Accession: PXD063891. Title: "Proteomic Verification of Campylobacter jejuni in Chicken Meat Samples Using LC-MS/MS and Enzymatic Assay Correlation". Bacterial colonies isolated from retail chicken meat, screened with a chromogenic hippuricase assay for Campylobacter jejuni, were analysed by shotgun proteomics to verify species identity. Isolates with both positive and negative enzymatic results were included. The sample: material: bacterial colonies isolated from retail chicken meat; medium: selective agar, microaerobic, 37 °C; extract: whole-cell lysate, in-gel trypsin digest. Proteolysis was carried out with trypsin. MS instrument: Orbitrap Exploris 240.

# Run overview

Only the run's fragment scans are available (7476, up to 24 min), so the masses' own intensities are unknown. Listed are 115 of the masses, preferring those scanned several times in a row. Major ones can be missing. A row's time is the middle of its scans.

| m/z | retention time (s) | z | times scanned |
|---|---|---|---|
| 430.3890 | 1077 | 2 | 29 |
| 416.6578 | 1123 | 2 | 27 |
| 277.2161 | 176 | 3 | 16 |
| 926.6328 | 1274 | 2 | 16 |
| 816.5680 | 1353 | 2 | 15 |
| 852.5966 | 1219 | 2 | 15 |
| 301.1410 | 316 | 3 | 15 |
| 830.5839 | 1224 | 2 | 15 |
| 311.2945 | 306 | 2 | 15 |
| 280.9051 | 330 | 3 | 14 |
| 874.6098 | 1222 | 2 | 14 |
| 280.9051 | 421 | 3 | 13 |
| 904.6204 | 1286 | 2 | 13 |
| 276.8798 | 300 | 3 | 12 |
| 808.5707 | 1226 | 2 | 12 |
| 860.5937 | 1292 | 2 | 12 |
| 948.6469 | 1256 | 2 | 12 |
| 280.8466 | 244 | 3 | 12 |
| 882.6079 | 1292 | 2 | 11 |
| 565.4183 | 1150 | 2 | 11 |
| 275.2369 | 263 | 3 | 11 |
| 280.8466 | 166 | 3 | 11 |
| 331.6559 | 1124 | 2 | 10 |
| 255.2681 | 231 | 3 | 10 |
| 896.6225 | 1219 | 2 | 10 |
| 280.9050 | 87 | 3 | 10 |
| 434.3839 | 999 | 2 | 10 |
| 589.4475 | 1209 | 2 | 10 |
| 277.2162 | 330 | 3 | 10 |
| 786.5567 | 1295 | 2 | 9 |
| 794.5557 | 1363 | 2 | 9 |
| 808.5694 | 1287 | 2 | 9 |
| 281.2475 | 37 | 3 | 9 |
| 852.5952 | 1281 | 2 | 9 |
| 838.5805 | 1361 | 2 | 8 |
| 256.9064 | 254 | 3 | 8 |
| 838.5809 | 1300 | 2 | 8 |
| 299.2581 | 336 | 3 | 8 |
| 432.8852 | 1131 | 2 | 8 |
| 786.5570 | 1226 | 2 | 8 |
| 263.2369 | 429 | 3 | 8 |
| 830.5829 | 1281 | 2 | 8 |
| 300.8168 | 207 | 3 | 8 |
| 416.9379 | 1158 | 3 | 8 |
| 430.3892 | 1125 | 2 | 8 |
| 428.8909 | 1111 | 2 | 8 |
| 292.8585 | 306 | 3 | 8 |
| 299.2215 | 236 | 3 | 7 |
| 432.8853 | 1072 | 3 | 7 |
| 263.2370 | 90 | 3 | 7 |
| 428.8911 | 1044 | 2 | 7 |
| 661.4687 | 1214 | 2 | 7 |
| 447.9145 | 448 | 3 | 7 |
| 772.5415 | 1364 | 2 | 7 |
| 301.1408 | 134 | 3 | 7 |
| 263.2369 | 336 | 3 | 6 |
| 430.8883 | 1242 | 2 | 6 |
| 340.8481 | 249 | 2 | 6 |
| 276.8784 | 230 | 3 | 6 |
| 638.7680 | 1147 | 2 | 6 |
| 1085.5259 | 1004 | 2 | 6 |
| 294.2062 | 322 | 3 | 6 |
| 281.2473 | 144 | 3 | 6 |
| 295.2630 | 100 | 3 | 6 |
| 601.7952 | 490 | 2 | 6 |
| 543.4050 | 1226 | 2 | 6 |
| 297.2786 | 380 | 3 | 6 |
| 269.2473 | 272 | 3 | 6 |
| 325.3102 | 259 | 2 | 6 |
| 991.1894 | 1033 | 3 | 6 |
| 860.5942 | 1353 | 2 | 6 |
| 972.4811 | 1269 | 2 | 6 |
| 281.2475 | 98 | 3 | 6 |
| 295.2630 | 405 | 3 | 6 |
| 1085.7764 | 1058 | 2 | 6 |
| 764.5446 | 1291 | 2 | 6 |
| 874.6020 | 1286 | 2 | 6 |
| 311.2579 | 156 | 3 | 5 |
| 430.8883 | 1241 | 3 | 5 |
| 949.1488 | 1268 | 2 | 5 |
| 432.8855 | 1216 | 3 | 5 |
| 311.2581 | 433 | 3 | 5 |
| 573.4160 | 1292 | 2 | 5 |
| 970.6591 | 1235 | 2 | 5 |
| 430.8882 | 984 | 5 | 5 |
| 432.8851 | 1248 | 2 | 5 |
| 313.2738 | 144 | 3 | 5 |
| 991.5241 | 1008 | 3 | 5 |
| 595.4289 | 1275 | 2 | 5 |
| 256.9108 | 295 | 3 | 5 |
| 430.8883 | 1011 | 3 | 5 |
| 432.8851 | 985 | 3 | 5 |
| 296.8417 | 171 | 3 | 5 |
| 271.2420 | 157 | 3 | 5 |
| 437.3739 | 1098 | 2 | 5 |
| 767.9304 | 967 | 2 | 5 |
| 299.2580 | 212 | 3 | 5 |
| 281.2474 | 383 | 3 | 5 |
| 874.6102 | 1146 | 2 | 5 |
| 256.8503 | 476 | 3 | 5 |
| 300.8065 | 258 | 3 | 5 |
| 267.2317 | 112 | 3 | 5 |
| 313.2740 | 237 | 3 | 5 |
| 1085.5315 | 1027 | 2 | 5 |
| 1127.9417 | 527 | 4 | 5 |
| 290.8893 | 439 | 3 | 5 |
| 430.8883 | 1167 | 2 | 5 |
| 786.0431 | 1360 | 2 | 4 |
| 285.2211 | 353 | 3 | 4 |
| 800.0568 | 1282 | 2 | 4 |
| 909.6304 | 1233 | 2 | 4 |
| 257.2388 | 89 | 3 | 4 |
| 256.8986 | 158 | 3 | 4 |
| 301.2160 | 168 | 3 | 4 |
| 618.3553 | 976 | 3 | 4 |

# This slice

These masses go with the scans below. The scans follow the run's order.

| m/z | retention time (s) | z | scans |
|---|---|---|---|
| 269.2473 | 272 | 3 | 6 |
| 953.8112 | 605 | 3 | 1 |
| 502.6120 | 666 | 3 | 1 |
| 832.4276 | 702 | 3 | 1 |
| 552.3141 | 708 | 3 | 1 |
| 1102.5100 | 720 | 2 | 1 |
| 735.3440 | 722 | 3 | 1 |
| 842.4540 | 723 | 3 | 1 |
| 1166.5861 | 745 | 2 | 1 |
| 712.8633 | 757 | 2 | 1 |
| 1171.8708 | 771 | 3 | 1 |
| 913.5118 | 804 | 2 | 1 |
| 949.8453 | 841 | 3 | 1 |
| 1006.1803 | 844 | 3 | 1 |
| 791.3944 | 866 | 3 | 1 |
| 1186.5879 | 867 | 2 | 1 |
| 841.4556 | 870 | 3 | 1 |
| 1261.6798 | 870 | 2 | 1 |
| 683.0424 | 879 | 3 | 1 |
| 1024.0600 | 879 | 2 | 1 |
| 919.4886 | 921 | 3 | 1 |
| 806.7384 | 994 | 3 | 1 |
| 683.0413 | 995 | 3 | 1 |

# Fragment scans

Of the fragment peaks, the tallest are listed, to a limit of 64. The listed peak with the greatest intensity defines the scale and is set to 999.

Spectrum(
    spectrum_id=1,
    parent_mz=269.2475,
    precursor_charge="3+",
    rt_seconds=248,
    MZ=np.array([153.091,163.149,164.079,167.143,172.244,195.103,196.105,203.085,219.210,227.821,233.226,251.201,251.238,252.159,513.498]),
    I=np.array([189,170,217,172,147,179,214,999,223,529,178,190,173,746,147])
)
What each peak is: no assignments
Ranked matches: unknown

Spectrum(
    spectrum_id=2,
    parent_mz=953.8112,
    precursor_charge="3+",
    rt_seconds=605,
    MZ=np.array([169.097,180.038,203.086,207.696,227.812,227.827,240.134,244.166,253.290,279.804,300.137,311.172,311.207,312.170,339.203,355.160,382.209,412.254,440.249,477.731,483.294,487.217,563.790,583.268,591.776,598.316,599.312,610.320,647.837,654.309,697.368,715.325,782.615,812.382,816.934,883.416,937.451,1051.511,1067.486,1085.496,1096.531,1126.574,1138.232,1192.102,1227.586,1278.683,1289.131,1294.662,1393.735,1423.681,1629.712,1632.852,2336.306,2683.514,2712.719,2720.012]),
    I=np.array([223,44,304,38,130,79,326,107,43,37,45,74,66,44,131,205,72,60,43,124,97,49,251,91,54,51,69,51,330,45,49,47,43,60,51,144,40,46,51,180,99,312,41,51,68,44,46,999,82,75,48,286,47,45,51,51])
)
What each peak is: y2 +PK (244.166), y4 +PA (412.254), y5 +A (483.294), y6 +D (598.316), y11 (1126.574), y11^2 (563.790), y12^2 +A (599.312), y13 +P (1294.662), y13^2 (647.837), y14 +V (1393.735), y14^2 (697.368), y17 +PAA (1632.852), y17^2 (816.934), b3 +AAP (240.134), b4 +A (311.172), b5 +A (382.209), b7 +DI (610.320), b12 (1096.531), internal-AP (169.097), internal-AM (203.086), internal-AMP (300.137), internal-PAAV (339.203), internal-PAAD (355.160), internal-PAADID (583.268)
Ranked matches:
1) AAPAADIDATQAMPAAVPAPDTSKDAPAPK [0.90]

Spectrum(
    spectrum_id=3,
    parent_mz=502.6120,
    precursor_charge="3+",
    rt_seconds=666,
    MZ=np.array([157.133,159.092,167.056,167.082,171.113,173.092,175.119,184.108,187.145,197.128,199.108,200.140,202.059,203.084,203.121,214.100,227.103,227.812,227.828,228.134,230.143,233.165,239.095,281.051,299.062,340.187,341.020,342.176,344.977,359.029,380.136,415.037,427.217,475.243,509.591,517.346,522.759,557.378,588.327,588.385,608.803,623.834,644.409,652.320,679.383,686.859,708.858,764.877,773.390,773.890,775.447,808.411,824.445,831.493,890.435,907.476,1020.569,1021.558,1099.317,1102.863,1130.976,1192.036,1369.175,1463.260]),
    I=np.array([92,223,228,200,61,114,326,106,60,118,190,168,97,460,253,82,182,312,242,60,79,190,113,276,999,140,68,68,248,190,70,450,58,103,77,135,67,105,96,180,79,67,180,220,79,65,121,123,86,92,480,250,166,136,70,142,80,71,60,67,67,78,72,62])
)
What each peak is: y1 +R (175.119), y6 (824.445), b2 +NL (228.134), a2 (200.140)
Ranked matches:
1) NLLNNLYFNPKR [0.30]

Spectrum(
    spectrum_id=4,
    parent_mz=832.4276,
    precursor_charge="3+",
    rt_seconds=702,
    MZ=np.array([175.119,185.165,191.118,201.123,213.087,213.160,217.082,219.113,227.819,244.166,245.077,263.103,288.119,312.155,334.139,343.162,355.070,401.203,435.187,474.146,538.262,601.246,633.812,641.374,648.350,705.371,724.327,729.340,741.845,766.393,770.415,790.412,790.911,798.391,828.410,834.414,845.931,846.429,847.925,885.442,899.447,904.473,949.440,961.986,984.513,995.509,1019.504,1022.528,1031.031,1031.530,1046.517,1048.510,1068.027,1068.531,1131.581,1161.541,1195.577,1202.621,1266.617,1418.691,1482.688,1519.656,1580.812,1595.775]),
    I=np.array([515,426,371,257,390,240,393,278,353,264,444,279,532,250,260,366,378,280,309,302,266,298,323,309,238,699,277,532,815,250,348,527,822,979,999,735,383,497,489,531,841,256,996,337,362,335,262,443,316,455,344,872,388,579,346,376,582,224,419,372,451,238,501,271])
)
What each peak is: y1 +R (175.119), b10 (1046.517), b11 +D (1161.541), b14^2 +LRT (766.393)
Ranked matches:
1) IM(ox)FPDAAGARDLRTDGGHIGRPR [0.60]

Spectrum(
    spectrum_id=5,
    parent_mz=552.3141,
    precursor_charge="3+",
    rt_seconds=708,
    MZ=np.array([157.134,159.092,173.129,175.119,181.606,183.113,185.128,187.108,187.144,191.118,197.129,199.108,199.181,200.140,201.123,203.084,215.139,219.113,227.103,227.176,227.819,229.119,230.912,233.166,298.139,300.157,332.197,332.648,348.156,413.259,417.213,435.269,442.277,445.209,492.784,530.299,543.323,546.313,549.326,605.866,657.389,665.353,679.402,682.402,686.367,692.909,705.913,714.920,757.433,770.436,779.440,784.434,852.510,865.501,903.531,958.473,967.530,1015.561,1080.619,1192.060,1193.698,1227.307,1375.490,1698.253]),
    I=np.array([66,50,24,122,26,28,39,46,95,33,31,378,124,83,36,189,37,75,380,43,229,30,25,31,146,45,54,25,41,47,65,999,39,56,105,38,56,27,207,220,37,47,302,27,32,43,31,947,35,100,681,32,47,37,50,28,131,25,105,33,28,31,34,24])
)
What each peak is: y1 +R (175.119), y4 +PIG (442.277), y5 +T (543.323), y8^2 +GLR (435.269), y9^2 +D (492.784), y10^2 +L (549.326), y11^2 +I (605.866), y12^2 +F (679.402), y13^2 +A (714.920), y14^2 +E (779.440), b2 +PE (227.103), b3 +A (298.139), b4 +F (445.209), y6-17 (682.402), y8-17 (852.510), y9-17 (967.530), y10-17 (1080.619), y11-17 (1193.698), y13-18^2 (705.913), y14-18^2 (770.436), a2 (199.108), a4 (417.213), precursor-18^3 (546.313), internal-AF-28 (191.118), internal-IL-28 (199.181), internal-LD-28 (201.123), internal-AF (219.113), internal-IL (227.176), internal-LD (229.119), internal-AFI (332.197), internal-EAF (348.156)
Ranked matches:
1) PEAFILDGLRTPIGR [0.99]

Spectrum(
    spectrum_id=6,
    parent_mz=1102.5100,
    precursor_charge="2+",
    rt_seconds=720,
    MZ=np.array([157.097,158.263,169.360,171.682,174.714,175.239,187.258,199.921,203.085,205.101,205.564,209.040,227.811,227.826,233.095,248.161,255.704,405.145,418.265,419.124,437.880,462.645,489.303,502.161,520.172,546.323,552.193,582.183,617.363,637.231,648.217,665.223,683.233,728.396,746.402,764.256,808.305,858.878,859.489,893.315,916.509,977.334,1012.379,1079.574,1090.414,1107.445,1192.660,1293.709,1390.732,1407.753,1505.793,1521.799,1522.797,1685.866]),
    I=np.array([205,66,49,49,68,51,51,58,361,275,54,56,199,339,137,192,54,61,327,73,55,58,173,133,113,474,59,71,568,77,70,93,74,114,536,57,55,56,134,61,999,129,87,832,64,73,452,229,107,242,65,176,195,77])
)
What each peak is: y2 +TK (248.161), y4 +GL (418.265), y5 +A (489.303), y6 +G (546.323), y7 +A (617.363), y8 +E (746.402), y9 +I (859.489), y10 +G (916.509), y11 +Y (1079.574), y12 +L (1192.660), y13 +T (1293.709), y14 +N (1407.753), y15 +N (1521.799), b2 +TM (233.095), b4 +GD (405.145), b5 +D (520.172), b6 +Y (683.233), b9 +NNT (1012.379), y8-18 (728.396), y14-17 (1390.732), b5-18 (502.161), b6-18 (665.223), b8-18 (893.315), b10-18 (1107.445), a2 (205.101), internal-MGDD (419.124), y15 M+1 (1522.797)
Ranked matches:
1) TMGDDYNNTLYGIEAGAGLTK [0.99]

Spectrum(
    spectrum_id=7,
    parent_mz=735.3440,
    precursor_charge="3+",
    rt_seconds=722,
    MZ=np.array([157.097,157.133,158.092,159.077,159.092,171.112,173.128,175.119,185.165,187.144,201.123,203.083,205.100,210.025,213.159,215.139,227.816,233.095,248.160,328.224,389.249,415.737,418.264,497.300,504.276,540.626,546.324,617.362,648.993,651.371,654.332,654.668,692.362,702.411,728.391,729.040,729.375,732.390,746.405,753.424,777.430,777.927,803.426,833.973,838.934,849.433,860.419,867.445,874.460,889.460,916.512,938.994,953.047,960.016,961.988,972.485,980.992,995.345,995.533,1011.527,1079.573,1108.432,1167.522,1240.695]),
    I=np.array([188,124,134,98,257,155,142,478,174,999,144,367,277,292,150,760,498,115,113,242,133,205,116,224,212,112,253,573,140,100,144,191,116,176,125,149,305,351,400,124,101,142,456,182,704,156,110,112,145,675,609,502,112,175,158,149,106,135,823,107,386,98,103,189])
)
Same neutral mass as scan 6, in a different charge state and at about the same time. Shared peaks include that scan's b2, y2, y4, y6, y7, y8, y10 and y11.
What each peak is: y2 +TK (248.160), y4 +GL (418.264), y6 +GA (546.324), y7 +A (617.362), y8 +E (746.405), y10 +GI (916.512), y11 +Y (1079.573), b2 +TM (233.095), y4-17^2 (201.123), y8-18 (728.391), y8-17 (729.375), b9-17 (995.345), b10-17 (1108.432), a2 (205.100)
Ranked matches:
1) TMGDDYNNTLYGIEAGAGLTK [0.90]

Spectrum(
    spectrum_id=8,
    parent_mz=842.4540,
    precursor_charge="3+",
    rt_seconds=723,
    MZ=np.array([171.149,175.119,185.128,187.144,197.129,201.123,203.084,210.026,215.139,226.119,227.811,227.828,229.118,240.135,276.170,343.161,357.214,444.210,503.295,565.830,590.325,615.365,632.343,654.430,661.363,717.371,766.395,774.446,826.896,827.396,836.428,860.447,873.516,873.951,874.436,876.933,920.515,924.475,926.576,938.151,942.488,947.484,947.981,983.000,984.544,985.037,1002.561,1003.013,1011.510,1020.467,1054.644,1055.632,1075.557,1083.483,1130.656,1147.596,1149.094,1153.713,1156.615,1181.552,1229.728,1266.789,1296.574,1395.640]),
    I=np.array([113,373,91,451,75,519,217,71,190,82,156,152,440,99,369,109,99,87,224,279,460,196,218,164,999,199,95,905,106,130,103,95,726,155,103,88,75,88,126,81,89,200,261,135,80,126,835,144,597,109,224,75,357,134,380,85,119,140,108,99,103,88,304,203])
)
What each peak is: y1 +R (175.119), y6 (654.430), y9 +SGK (926.576), y10 +Q (1054.644), y11 +V (1153.713), y12 +L (1266.789), y17^2 (920.515), y18^2 +E (985.037), b2 +TL (215.139), b4 +ND (444.210), y21-17^2 (1147.596), b2-18 (197.129), a2 (187.144)
Ranked matches:
1) TLNDLEDDETLLVQSGKPVAVLR [0.90]

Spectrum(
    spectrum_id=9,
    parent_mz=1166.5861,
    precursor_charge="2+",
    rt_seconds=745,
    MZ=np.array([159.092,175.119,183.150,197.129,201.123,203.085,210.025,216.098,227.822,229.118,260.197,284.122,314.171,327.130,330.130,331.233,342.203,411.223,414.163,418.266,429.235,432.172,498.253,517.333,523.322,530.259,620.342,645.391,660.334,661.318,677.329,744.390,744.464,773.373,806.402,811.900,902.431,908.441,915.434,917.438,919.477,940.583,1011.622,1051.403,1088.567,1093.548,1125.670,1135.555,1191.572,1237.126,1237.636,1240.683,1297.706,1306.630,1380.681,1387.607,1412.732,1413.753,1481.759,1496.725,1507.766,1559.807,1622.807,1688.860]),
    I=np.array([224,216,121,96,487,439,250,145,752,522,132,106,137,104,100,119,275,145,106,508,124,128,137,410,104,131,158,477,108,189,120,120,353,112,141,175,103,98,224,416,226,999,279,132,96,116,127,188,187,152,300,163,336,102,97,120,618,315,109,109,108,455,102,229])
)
What each peak is: y2 +LK (260.197), y3 +A (331.233), y4 +S (418.266), y5 +V (517.333), y6 +Q (645.391), y7 +V (744.464), y9 +PV (940.583), y10 +A (1011.622), y11 +N (1125.670), y12 +D (1240.683), y13 +G (1297.706), y14 +D (1412.732), y15 +F (1559.807), y16 +E (1688.860), b2 +DL (229.118), b3 +L (342.203), b4 +S (429.235), b7 +SQE (773.373), b4-18 (411.223), b5-18 (498.253), b8-18 (902.431), a2 (201.123), internal-PV (197.129), internal-SQ (216.098), internal-SSQE (432.172), internal-PVVQV (523.322)
Ranked matches:
1) DLLSSQEFDGDNAPVVQVSALK [0.99]

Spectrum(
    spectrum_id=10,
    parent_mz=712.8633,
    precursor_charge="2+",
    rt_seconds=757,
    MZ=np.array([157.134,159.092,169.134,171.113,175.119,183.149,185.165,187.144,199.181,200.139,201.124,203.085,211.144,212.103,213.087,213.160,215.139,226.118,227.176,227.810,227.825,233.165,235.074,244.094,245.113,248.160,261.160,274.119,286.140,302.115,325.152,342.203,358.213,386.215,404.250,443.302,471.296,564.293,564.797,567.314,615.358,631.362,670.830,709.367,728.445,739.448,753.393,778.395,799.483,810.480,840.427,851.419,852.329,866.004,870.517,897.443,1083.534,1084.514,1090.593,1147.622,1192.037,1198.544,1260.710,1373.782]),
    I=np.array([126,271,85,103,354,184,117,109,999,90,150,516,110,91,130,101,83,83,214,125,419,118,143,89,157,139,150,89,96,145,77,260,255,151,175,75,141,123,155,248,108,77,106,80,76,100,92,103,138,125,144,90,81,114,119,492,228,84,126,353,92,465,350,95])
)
What each peak is: y2 +TK (248.160), y4 +GV (404.250), y5 +Y (567.314), y6 +W (753.393), y7 +S (840.427), y8 +G (897.443), y9 +W (1083.534), y10 +D (1198.544), b2 +LI (227.176), b3 +D (342.203), a2 (199.181), W immonium (159.092)
Ranked matches:
1) LIDWGSWYGVTK [0.99]
Probably mixed in: M(ox)STAPIFILGGYAALTKPGGR [z=3] - y1 (175.119), b2 (235.074), y4 (386.215), y6 (615.358), y7 (728.445), y8 (799.483), y9 (870.517), y11 (1090.593), y12 (1147.622), y13 (1260.710), y14 (1373.782)

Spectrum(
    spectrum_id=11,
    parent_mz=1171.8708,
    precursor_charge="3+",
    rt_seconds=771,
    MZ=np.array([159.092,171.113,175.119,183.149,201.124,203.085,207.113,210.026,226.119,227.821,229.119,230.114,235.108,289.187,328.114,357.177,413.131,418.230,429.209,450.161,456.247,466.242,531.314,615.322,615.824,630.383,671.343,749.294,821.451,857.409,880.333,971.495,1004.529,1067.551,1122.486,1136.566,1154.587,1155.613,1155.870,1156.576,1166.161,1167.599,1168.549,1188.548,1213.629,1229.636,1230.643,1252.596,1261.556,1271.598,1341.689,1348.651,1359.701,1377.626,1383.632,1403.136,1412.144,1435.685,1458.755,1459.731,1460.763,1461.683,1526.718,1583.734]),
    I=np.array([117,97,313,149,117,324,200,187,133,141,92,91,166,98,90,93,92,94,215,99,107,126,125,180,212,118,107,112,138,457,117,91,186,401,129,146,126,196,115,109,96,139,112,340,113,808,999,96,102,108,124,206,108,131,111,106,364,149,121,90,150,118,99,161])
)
What each peak is: y1 +R (175.119), y4 +FSG (466.242), y7 +LLE (821.451), y10 +AED (1136.566), y12 +PD (1348.651), y13 +S (1435.685), y25^2 (1383.632), y26^2 +G (1412.144), y27^2 +V (1461.683), y29^2 +DE (1583.734), b2 +AY (235.108), y26-18^2 (1403.136), a2 (207.113), W immonium (159.092)
Ranked matches:
1) AYLDEVGGTSWADRVEEAESPDAEDLLEFSGR [0.90]

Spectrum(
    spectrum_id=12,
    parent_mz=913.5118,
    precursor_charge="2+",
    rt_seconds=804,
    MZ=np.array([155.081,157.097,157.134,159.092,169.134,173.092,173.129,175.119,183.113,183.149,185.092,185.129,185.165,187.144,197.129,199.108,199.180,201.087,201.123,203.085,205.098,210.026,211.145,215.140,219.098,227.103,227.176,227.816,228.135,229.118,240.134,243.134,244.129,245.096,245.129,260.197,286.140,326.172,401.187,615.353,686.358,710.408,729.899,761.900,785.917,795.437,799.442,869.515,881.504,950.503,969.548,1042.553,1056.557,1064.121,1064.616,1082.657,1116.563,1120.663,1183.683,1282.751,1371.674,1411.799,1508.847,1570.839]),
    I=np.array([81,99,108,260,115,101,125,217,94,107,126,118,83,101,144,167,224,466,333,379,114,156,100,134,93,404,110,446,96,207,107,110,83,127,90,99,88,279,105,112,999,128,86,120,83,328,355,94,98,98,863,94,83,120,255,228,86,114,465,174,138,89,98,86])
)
What each peak is: y1 +R (175.119), y8 (686.358), y9 +L (799.442), y11 +GL (969.548), y13 +TL (1183.683), y14 +V (1282.751), y15 +E (1411.799), y16 +P (1508.847), b2 +FG (205.098), y12-18 (1064.616), internal-GVS (244.129), internal-PEV (326.172)
Ranked matches:
1) FGLPEVTLGLLPGGGGVSR [0.99]

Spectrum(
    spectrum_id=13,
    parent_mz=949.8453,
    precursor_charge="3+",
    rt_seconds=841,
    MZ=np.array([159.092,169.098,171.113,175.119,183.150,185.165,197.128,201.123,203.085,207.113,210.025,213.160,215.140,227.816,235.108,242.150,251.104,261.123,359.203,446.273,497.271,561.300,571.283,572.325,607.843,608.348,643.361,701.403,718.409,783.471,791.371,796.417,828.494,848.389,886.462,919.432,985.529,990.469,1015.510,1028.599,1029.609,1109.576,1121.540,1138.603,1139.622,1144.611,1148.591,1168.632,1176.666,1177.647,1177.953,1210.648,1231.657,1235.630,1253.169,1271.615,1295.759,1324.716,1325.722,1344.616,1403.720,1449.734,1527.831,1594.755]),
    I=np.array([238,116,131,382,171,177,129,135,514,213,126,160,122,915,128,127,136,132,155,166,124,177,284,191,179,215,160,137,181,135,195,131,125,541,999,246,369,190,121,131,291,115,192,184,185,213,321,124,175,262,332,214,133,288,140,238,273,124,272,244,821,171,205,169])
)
What each peak is: y1 +R (175.119), y4 +SAI (446.273), y5 +D (561.300), y8 +PID (886.462), y9 +V (985.529), y10 +Y (1148.591), y11 +S (1235.630), y13 +DV (1449.734), b2 +LV (213.160), b7 (718.409), a2 (185.165), internal-VAA (242.150), internal-PSVAAA (497.271)
Ranked matches:
1) LVGAYTIPSVAAAAIDVSYVPIDDSAIR [0.90]

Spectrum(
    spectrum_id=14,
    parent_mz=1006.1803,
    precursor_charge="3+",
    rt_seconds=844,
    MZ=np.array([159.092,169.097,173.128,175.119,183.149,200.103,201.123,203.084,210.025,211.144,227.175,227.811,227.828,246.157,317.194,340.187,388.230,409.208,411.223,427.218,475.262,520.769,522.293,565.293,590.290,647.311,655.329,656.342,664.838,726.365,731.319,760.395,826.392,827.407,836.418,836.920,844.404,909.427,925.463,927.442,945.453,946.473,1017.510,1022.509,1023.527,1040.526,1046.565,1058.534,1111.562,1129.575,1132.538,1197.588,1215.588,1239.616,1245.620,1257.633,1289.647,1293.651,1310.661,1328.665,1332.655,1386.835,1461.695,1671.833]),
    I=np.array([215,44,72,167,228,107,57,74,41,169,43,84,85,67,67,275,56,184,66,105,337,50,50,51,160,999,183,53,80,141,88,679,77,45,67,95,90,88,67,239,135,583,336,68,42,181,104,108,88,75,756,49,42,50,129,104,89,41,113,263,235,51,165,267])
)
What each peak is: y1 +R (175.119), y2 +A (246.157), y3 +A (317.194), y4 +A (388.230), y5 +S (475.262), y6 +D (590.290), y7 +G (647.311), y8 +I (760.395), y9 +W (946.473), y10 +A (1017.510), y11 +D (1132.538), y12 +I (1245.620), y13 +S (1332.655), y14 +E (1461.695), y16 +PI (1671.833), y16^2 (836.418), y16-18^2 (827.407), internal-AP (169.097), internal-SI-28 (173.128), internal-PI-28 (183.149), internal-AQ (200.103), internal-SI (201.123), internal-PI (211.144), internal-PIE (340.187), internal-APIE (411.223), internal-PIES (427.218), internal-PIESID (655.329), W immonium (159.092), y16^2 M+1 (836.920)
Ranked matches:
1) LTAEGTGDLTIAQAPIESIDAWIGDSAAAR with an M+3 precursor [0.98]

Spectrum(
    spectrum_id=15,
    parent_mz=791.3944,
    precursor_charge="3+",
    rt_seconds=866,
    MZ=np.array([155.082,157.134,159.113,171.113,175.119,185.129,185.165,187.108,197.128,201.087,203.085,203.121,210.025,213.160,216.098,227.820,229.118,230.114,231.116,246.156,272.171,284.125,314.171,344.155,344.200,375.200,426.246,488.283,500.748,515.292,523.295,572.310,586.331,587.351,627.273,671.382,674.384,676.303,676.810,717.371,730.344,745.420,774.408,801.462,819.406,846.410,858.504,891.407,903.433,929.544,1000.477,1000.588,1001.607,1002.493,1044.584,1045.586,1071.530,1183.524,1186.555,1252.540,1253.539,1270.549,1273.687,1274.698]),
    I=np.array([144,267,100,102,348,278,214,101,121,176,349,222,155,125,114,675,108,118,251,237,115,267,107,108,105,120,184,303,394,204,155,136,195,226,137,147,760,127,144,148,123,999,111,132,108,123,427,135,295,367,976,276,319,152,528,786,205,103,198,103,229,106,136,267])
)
What each peak is: y1 +R (175.119), y2 +P (272.171), y5 +ATA (515.292), y6 +A (586.331), y7 +M (717.371), y8 +E (846.410), y9 +G (903.433), y10 +P (1000.477), y10^2 (500.748), y11 +A (1071.530), y12 +D (1186.555), b2 +MV (231.116), b3 +I (344.200), b5 +LD (572.310), b6 +V (671.382), b9 +MAE (1002.493), y4-18 (426.246), a2 (203.121), internal-DAP (284.125), internal-EAI (314.171)
Ranked matches:
1) MVILDVMAEAIDAPGEMAATAPR [0.99]

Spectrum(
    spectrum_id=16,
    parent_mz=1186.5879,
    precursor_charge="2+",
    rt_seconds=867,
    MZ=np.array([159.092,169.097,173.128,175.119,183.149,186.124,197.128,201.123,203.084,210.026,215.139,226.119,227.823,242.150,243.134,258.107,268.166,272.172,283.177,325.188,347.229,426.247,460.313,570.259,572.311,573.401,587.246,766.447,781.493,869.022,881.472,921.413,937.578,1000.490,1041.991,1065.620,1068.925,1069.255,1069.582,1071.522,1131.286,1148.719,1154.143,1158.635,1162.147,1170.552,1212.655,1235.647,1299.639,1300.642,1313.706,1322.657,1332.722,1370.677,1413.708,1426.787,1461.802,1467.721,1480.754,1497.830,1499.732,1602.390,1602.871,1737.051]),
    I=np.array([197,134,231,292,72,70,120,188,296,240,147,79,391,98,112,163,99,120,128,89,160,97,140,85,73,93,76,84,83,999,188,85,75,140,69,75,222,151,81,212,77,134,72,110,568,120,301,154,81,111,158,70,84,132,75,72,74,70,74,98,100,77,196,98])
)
The same neutral mass as scan 15, in a different charge state and at about the same time. Recurring here: scan 15's b5, y1, y2, y10 and y11.
What each peak is: y1 +R (175.119), y2 +P (272.172), y10 (1000.490), y11 +A (1071.522), y13 +ID (1299.639), y14 +A (1370.677), y15 +E (1499.732), b5 (572.311), y4-18 (426.247), y13 M+1 (1300.642)
Ranked matches:
1) MVILDVMAEAIDAPGEMAATAPR [0.90]

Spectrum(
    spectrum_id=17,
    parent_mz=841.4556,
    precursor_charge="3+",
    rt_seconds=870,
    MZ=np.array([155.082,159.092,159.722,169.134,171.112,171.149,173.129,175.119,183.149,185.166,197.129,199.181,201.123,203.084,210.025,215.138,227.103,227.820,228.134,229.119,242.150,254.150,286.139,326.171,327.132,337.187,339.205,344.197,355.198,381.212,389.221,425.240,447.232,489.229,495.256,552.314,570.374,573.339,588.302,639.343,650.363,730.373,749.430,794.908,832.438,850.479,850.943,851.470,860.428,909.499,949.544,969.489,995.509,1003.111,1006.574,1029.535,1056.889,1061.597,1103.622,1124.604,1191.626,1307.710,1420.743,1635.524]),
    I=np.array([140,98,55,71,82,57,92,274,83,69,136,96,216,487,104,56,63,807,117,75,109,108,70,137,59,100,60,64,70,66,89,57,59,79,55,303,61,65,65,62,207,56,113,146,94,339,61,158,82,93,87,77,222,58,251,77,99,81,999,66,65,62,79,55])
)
What each peak is: y1 +R (175.119), y5 (650.363), y6 +V (749.430), y7 +T (850.479), y8 +V (949.544), y9 +G (1006.574), y10 +P (1103.622), y10^2 (552.314), b3 +AGL (242.150), b4 +F (389.221), b6 +LA (573.339), b8 +MQ (832.438), b9 +Y (995.509), b11 +PV (1191.626), internal-VPG (254.150), internal-PVE (326.171), internal-PGVT (355.198), internal-PVEV (425.240)
Ranked matches:
1) AGLFLAMQYPVEVPGVTVTNFLR [0.99]

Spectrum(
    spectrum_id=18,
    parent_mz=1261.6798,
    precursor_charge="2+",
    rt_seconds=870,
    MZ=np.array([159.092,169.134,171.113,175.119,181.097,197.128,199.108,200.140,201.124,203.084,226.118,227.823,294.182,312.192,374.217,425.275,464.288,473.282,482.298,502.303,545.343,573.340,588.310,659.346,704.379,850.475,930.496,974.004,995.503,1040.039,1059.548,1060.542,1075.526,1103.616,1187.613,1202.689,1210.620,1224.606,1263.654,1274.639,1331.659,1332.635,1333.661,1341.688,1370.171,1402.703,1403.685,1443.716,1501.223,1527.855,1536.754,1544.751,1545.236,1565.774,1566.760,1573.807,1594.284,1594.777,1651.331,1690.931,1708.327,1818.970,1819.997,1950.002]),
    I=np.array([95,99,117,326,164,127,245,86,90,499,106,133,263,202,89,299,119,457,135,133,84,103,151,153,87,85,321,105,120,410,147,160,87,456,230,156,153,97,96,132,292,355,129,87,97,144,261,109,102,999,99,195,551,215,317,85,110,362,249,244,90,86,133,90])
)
Same neutral mass as scan 17, in a different charge state and at about the same time. The peaks in common include scan 17's b6, b9, y1, y7 and y10.
What each peak is: y1 +R (175.119), y7 (850.475), y10 +PGV (1103.616), y11 +V (1202.689), y14 +PVE (1527.855), y16 +QY (1818.970), y17 +M (1950.002), b5 (502.303), b6 +A (573.340), b7 +M (704.379), b9 +QY (995.503), b15 (1573.807), b10-17 (1075.526), b13-17 (1402.703), a6 (545.343)
Ranked matches:
1) AGLFLAMQYPVEVPGVTVTNFLR [0.90]

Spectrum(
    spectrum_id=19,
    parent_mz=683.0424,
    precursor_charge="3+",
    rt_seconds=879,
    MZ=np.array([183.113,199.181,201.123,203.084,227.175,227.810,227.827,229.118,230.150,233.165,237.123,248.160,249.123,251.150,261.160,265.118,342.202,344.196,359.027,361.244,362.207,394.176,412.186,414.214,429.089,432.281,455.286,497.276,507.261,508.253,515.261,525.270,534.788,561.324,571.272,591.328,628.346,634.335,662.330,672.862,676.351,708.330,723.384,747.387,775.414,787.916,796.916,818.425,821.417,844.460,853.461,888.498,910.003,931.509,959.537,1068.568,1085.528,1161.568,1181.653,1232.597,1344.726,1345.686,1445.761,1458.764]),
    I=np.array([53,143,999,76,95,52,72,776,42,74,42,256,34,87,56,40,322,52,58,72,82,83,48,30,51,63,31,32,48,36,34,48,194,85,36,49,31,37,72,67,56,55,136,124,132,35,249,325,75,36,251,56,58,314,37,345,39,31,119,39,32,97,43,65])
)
What each peak is: y2 +TK (248.160), y3 +L (361.244), y4 +A (432.281), y5 +E (561.324), y6 +D (676.351), y7 +A (747.387), y8 +A (818.425), y9 +L (931.509), y10 +H (1068.568), y10^2 (534.788), y11 +L (1181.653), y11^2 (591.328), y12 +Y (1344.726), y12^2 (672.862), y13 +T (1445.761), y13^2 (723.384), y14^2 +F (796.916), y15^2 +L (853.461), y16^2 +I (910.003), b2 +DL (229.118), b3 +I (342.202), b4 +L (455.286), y2-18 (230.150), y14-18^2 (787.916), y15-18^2 (844.460), a2 (201.123), internal-LI-28 (199.181), internal-LI (227.175), internal-LF-28 (233.165), internal-TY-28 (237.123), internal-FT (249.123), internal-LH (251.150), internal-LF (261.160), internal-TY (265.118), internal-LFT-18 (344.196), internal-LFT (362.207), internal-FTY-18 (394.176), internal-FTY (412.186), internal-YLH (414.214), internal-TYLH (515.261), internal-LFTY (525.270)
Ranked matches:
1) DLILFTYLHLAADEALTK [0.99]

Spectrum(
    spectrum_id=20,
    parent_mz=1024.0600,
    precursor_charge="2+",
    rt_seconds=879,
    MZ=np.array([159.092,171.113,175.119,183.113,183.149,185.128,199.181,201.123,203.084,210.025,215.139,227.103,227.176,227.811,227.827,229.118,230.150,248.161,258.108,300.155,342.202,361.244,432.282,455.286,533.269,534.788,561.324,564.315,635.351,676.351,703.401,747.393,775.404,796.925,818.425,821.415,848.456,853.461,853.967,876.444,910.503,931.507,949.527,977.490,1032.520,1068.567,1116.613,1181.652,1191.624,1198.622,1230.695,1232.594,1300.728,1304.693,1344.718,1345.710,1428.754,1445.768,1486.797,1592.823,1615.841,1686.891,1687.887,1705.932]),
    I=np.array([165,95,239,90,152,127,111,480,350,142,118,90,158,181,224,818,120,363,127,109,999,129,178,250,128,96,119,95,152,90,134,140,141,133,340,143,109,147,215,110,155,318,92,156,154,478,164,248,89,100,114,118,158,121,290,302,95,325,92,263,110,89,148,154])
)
Same neutral mass as scan 19, at another charge and at about the same time. Recurring here: that scan's y9, y10, y10^2, y11, y12, y13, y14^2 and y15^2.
What each peak is: y2 +TK (248.161), y3 +L (361.244), y4 +A (432.282), y5 +E (561.324), y6 +D (676.351), y7 +A (747.393), y8 +A (818.425), y9 +L (931.507), y10 +H (1068.567), y10^2 (534.788), y11 +L (1181.652), y12 +Y (1344.718), y13 +T (1445.768), y14 +F (1592.823), y14^2 (796.925), y15^2 +L (853.461), b2 +DL (229.118), b3 +I (342.202), b4 +L (455.286), b6 +FT (703.401), b9 +YLH (1116.613), b11 +LA (1300.728), b13 +AD (1486.797), b14 +E (1615.841), y2-18 (230.150), b7-18 (848.456), a2 (201.123), internal-LA (185.128), internal-LI-28 (199.181), internal-LT (215.139), internal-LI (227.176), internal-AAD (258.108), y15^2 M+1 (853.967), y12 M+1 (1345.710)
Ranked matches:
1) DLILFTYLHLAADEALTK [0.99]

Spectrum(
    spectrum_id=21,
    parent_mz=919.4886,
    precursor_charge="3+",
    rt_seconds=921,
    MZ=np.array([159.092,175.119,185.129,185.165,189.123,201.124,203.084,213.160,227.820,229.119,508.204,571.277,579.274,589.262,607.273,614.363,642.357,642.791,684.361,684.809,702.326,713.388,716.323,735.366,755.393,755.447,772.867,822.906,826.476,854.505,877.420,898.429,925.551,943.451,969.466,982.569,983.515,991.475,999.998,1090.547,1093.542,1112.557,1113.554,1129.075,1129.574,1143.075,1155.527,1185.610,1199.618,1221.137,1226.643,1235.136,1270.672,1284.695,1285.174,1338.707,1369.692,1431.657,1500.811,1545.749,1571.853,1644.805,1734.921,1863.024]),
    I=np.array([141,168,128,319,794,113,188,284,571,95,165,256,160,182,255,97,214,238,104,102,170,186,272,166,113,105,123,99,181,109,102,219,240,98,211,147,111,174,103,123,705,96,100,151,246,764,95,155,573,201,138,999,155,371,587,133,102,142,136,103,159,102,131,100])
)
What each peak is: y2 +IG (189.123), b5 (508.204), b6 +V (607.273), b7 +K (735.366), b8 +Y (898.429), b9 +A (969.466), b11 +GE (1155.527), b12^2 +E (642.791), b13^2 +F (716.323), b14^2 +L (772.867), b20^2 (1093.542), b21^2 +V (1143.075), b22^2 +L (1199.618), b23^2 +A (1235.136), y10-18 (982.569), b2-18 (203.084), b6-18 (589.262), a6 (579.274), internal-LA (185.129), internal-LV-28 (185.165), internal-LS (201.124), internal-LV (213.160), internal-EV (229.119)
Ranked matches:
1) YGGTEVKYAGEEFLVLSARDVLAVIG [0.99]

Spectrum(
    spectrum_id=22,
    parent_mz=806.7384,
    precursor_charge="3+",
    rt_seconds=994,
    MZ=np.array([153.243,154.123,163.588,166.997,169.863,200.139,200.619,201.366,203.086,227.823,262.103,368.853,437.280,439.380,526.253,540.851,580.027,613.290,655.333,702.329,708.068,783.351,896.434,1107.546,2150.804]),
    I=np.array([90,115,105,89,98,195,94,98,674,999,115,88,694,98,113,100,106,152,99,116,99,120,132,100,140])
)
What each peak is: no assignments
Ranked matches: unknown

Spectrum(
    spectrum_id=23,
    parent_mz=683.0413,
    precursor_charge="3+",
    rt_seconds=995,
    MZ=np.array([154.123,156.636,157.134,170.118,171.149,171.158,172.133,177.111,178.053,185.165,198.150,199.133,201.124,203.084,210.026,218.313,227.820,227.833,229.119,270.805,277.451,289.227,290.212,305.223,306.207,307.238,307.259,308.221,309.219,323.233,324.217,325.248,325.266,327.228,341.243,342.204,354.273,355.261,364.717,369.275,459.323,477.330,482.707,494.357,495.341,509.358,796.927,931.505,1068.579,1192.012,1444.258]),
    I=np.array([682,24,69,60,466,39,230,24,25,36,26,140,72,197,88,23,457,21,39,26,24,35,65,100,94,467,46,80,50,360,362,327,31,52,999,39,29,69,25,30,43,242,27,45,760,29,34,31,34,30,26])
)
Same precursor as scan 19, but 2 min later. Shared peaks include scan 19's b2, b3, y9, y10 and y14^2.
What each peak is: y9 (931.505), y10 +H (1068.579), y14^2 (796.927), b2 +DL (229.119), b3 +I (342.204), a2 (201.124)
Ranked matches:
1) DLILFTYLHLAADEALTK [0.90]

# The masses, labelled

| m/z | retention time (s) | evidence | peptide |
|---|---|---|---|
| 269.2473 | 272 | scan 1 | no label |
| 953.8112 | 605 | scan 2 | AAPAADIDATQAMPAAVPAPDTSKDAPAPK |
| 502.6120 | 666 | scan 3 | NLLNNLYFNPKR (only a guess) |
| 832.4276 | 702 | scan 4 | IM(ox)FPDAAGARDLRTDGGHIGRPR (uncertain) |
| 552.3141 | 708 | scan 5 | PEAFILDGLRTPIGR |
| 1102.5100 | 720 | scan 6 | TMGDDYNNTLYGIEAGAGLTK |
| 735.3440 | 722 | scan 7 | TMGDDYNNTLYGIEAGAGLTK |
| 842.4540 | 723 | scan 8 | TLNDLEDDETLLVQSGKPVAVLR |
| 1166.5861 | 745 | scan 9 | DLLSSQEFDGDNAPVVQVSALK |
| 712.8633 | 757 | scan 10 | LIDWGSWYGVTK |
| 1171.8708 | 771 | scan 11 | AYLDEVGGTSWADRVEEAESPDAEDLLEFSGR |
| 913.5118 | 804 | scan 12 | FGLPEVTLGLLPGGGGVSR |
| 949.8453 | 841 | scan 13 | LVGAYTIPSVAAAAIDVSYVPIDDSAIR |
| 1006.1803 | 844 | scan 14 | LTAEGTGDLTIAQAPIESIDAWIGDSAAAR with an M+3 precursor |
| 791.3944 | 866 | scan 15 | MVILDVMAEAIDAPGEMAATAPR |
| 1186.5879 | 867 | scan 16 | MVILDVMAEAIDAPGEMAATAPR |
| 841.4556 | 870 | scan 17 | AGLFLAMQYPVEVPGVTVTNFLR |
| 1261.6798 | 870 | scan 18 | AGLFLAMQYPVEVPGVTVTNFLR |
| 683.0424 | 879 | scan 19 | DLILFTYLHLAADEALTK |
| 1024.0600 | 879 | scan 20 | DLILFTYLHLAADEALTK |
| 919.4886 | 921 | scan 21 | YGGTEVKYAGEEFLVLSARDVLAVIG |
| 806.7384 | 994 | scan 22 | no label |
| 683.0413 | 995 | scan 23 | DLILFTYLHLAADEALTK |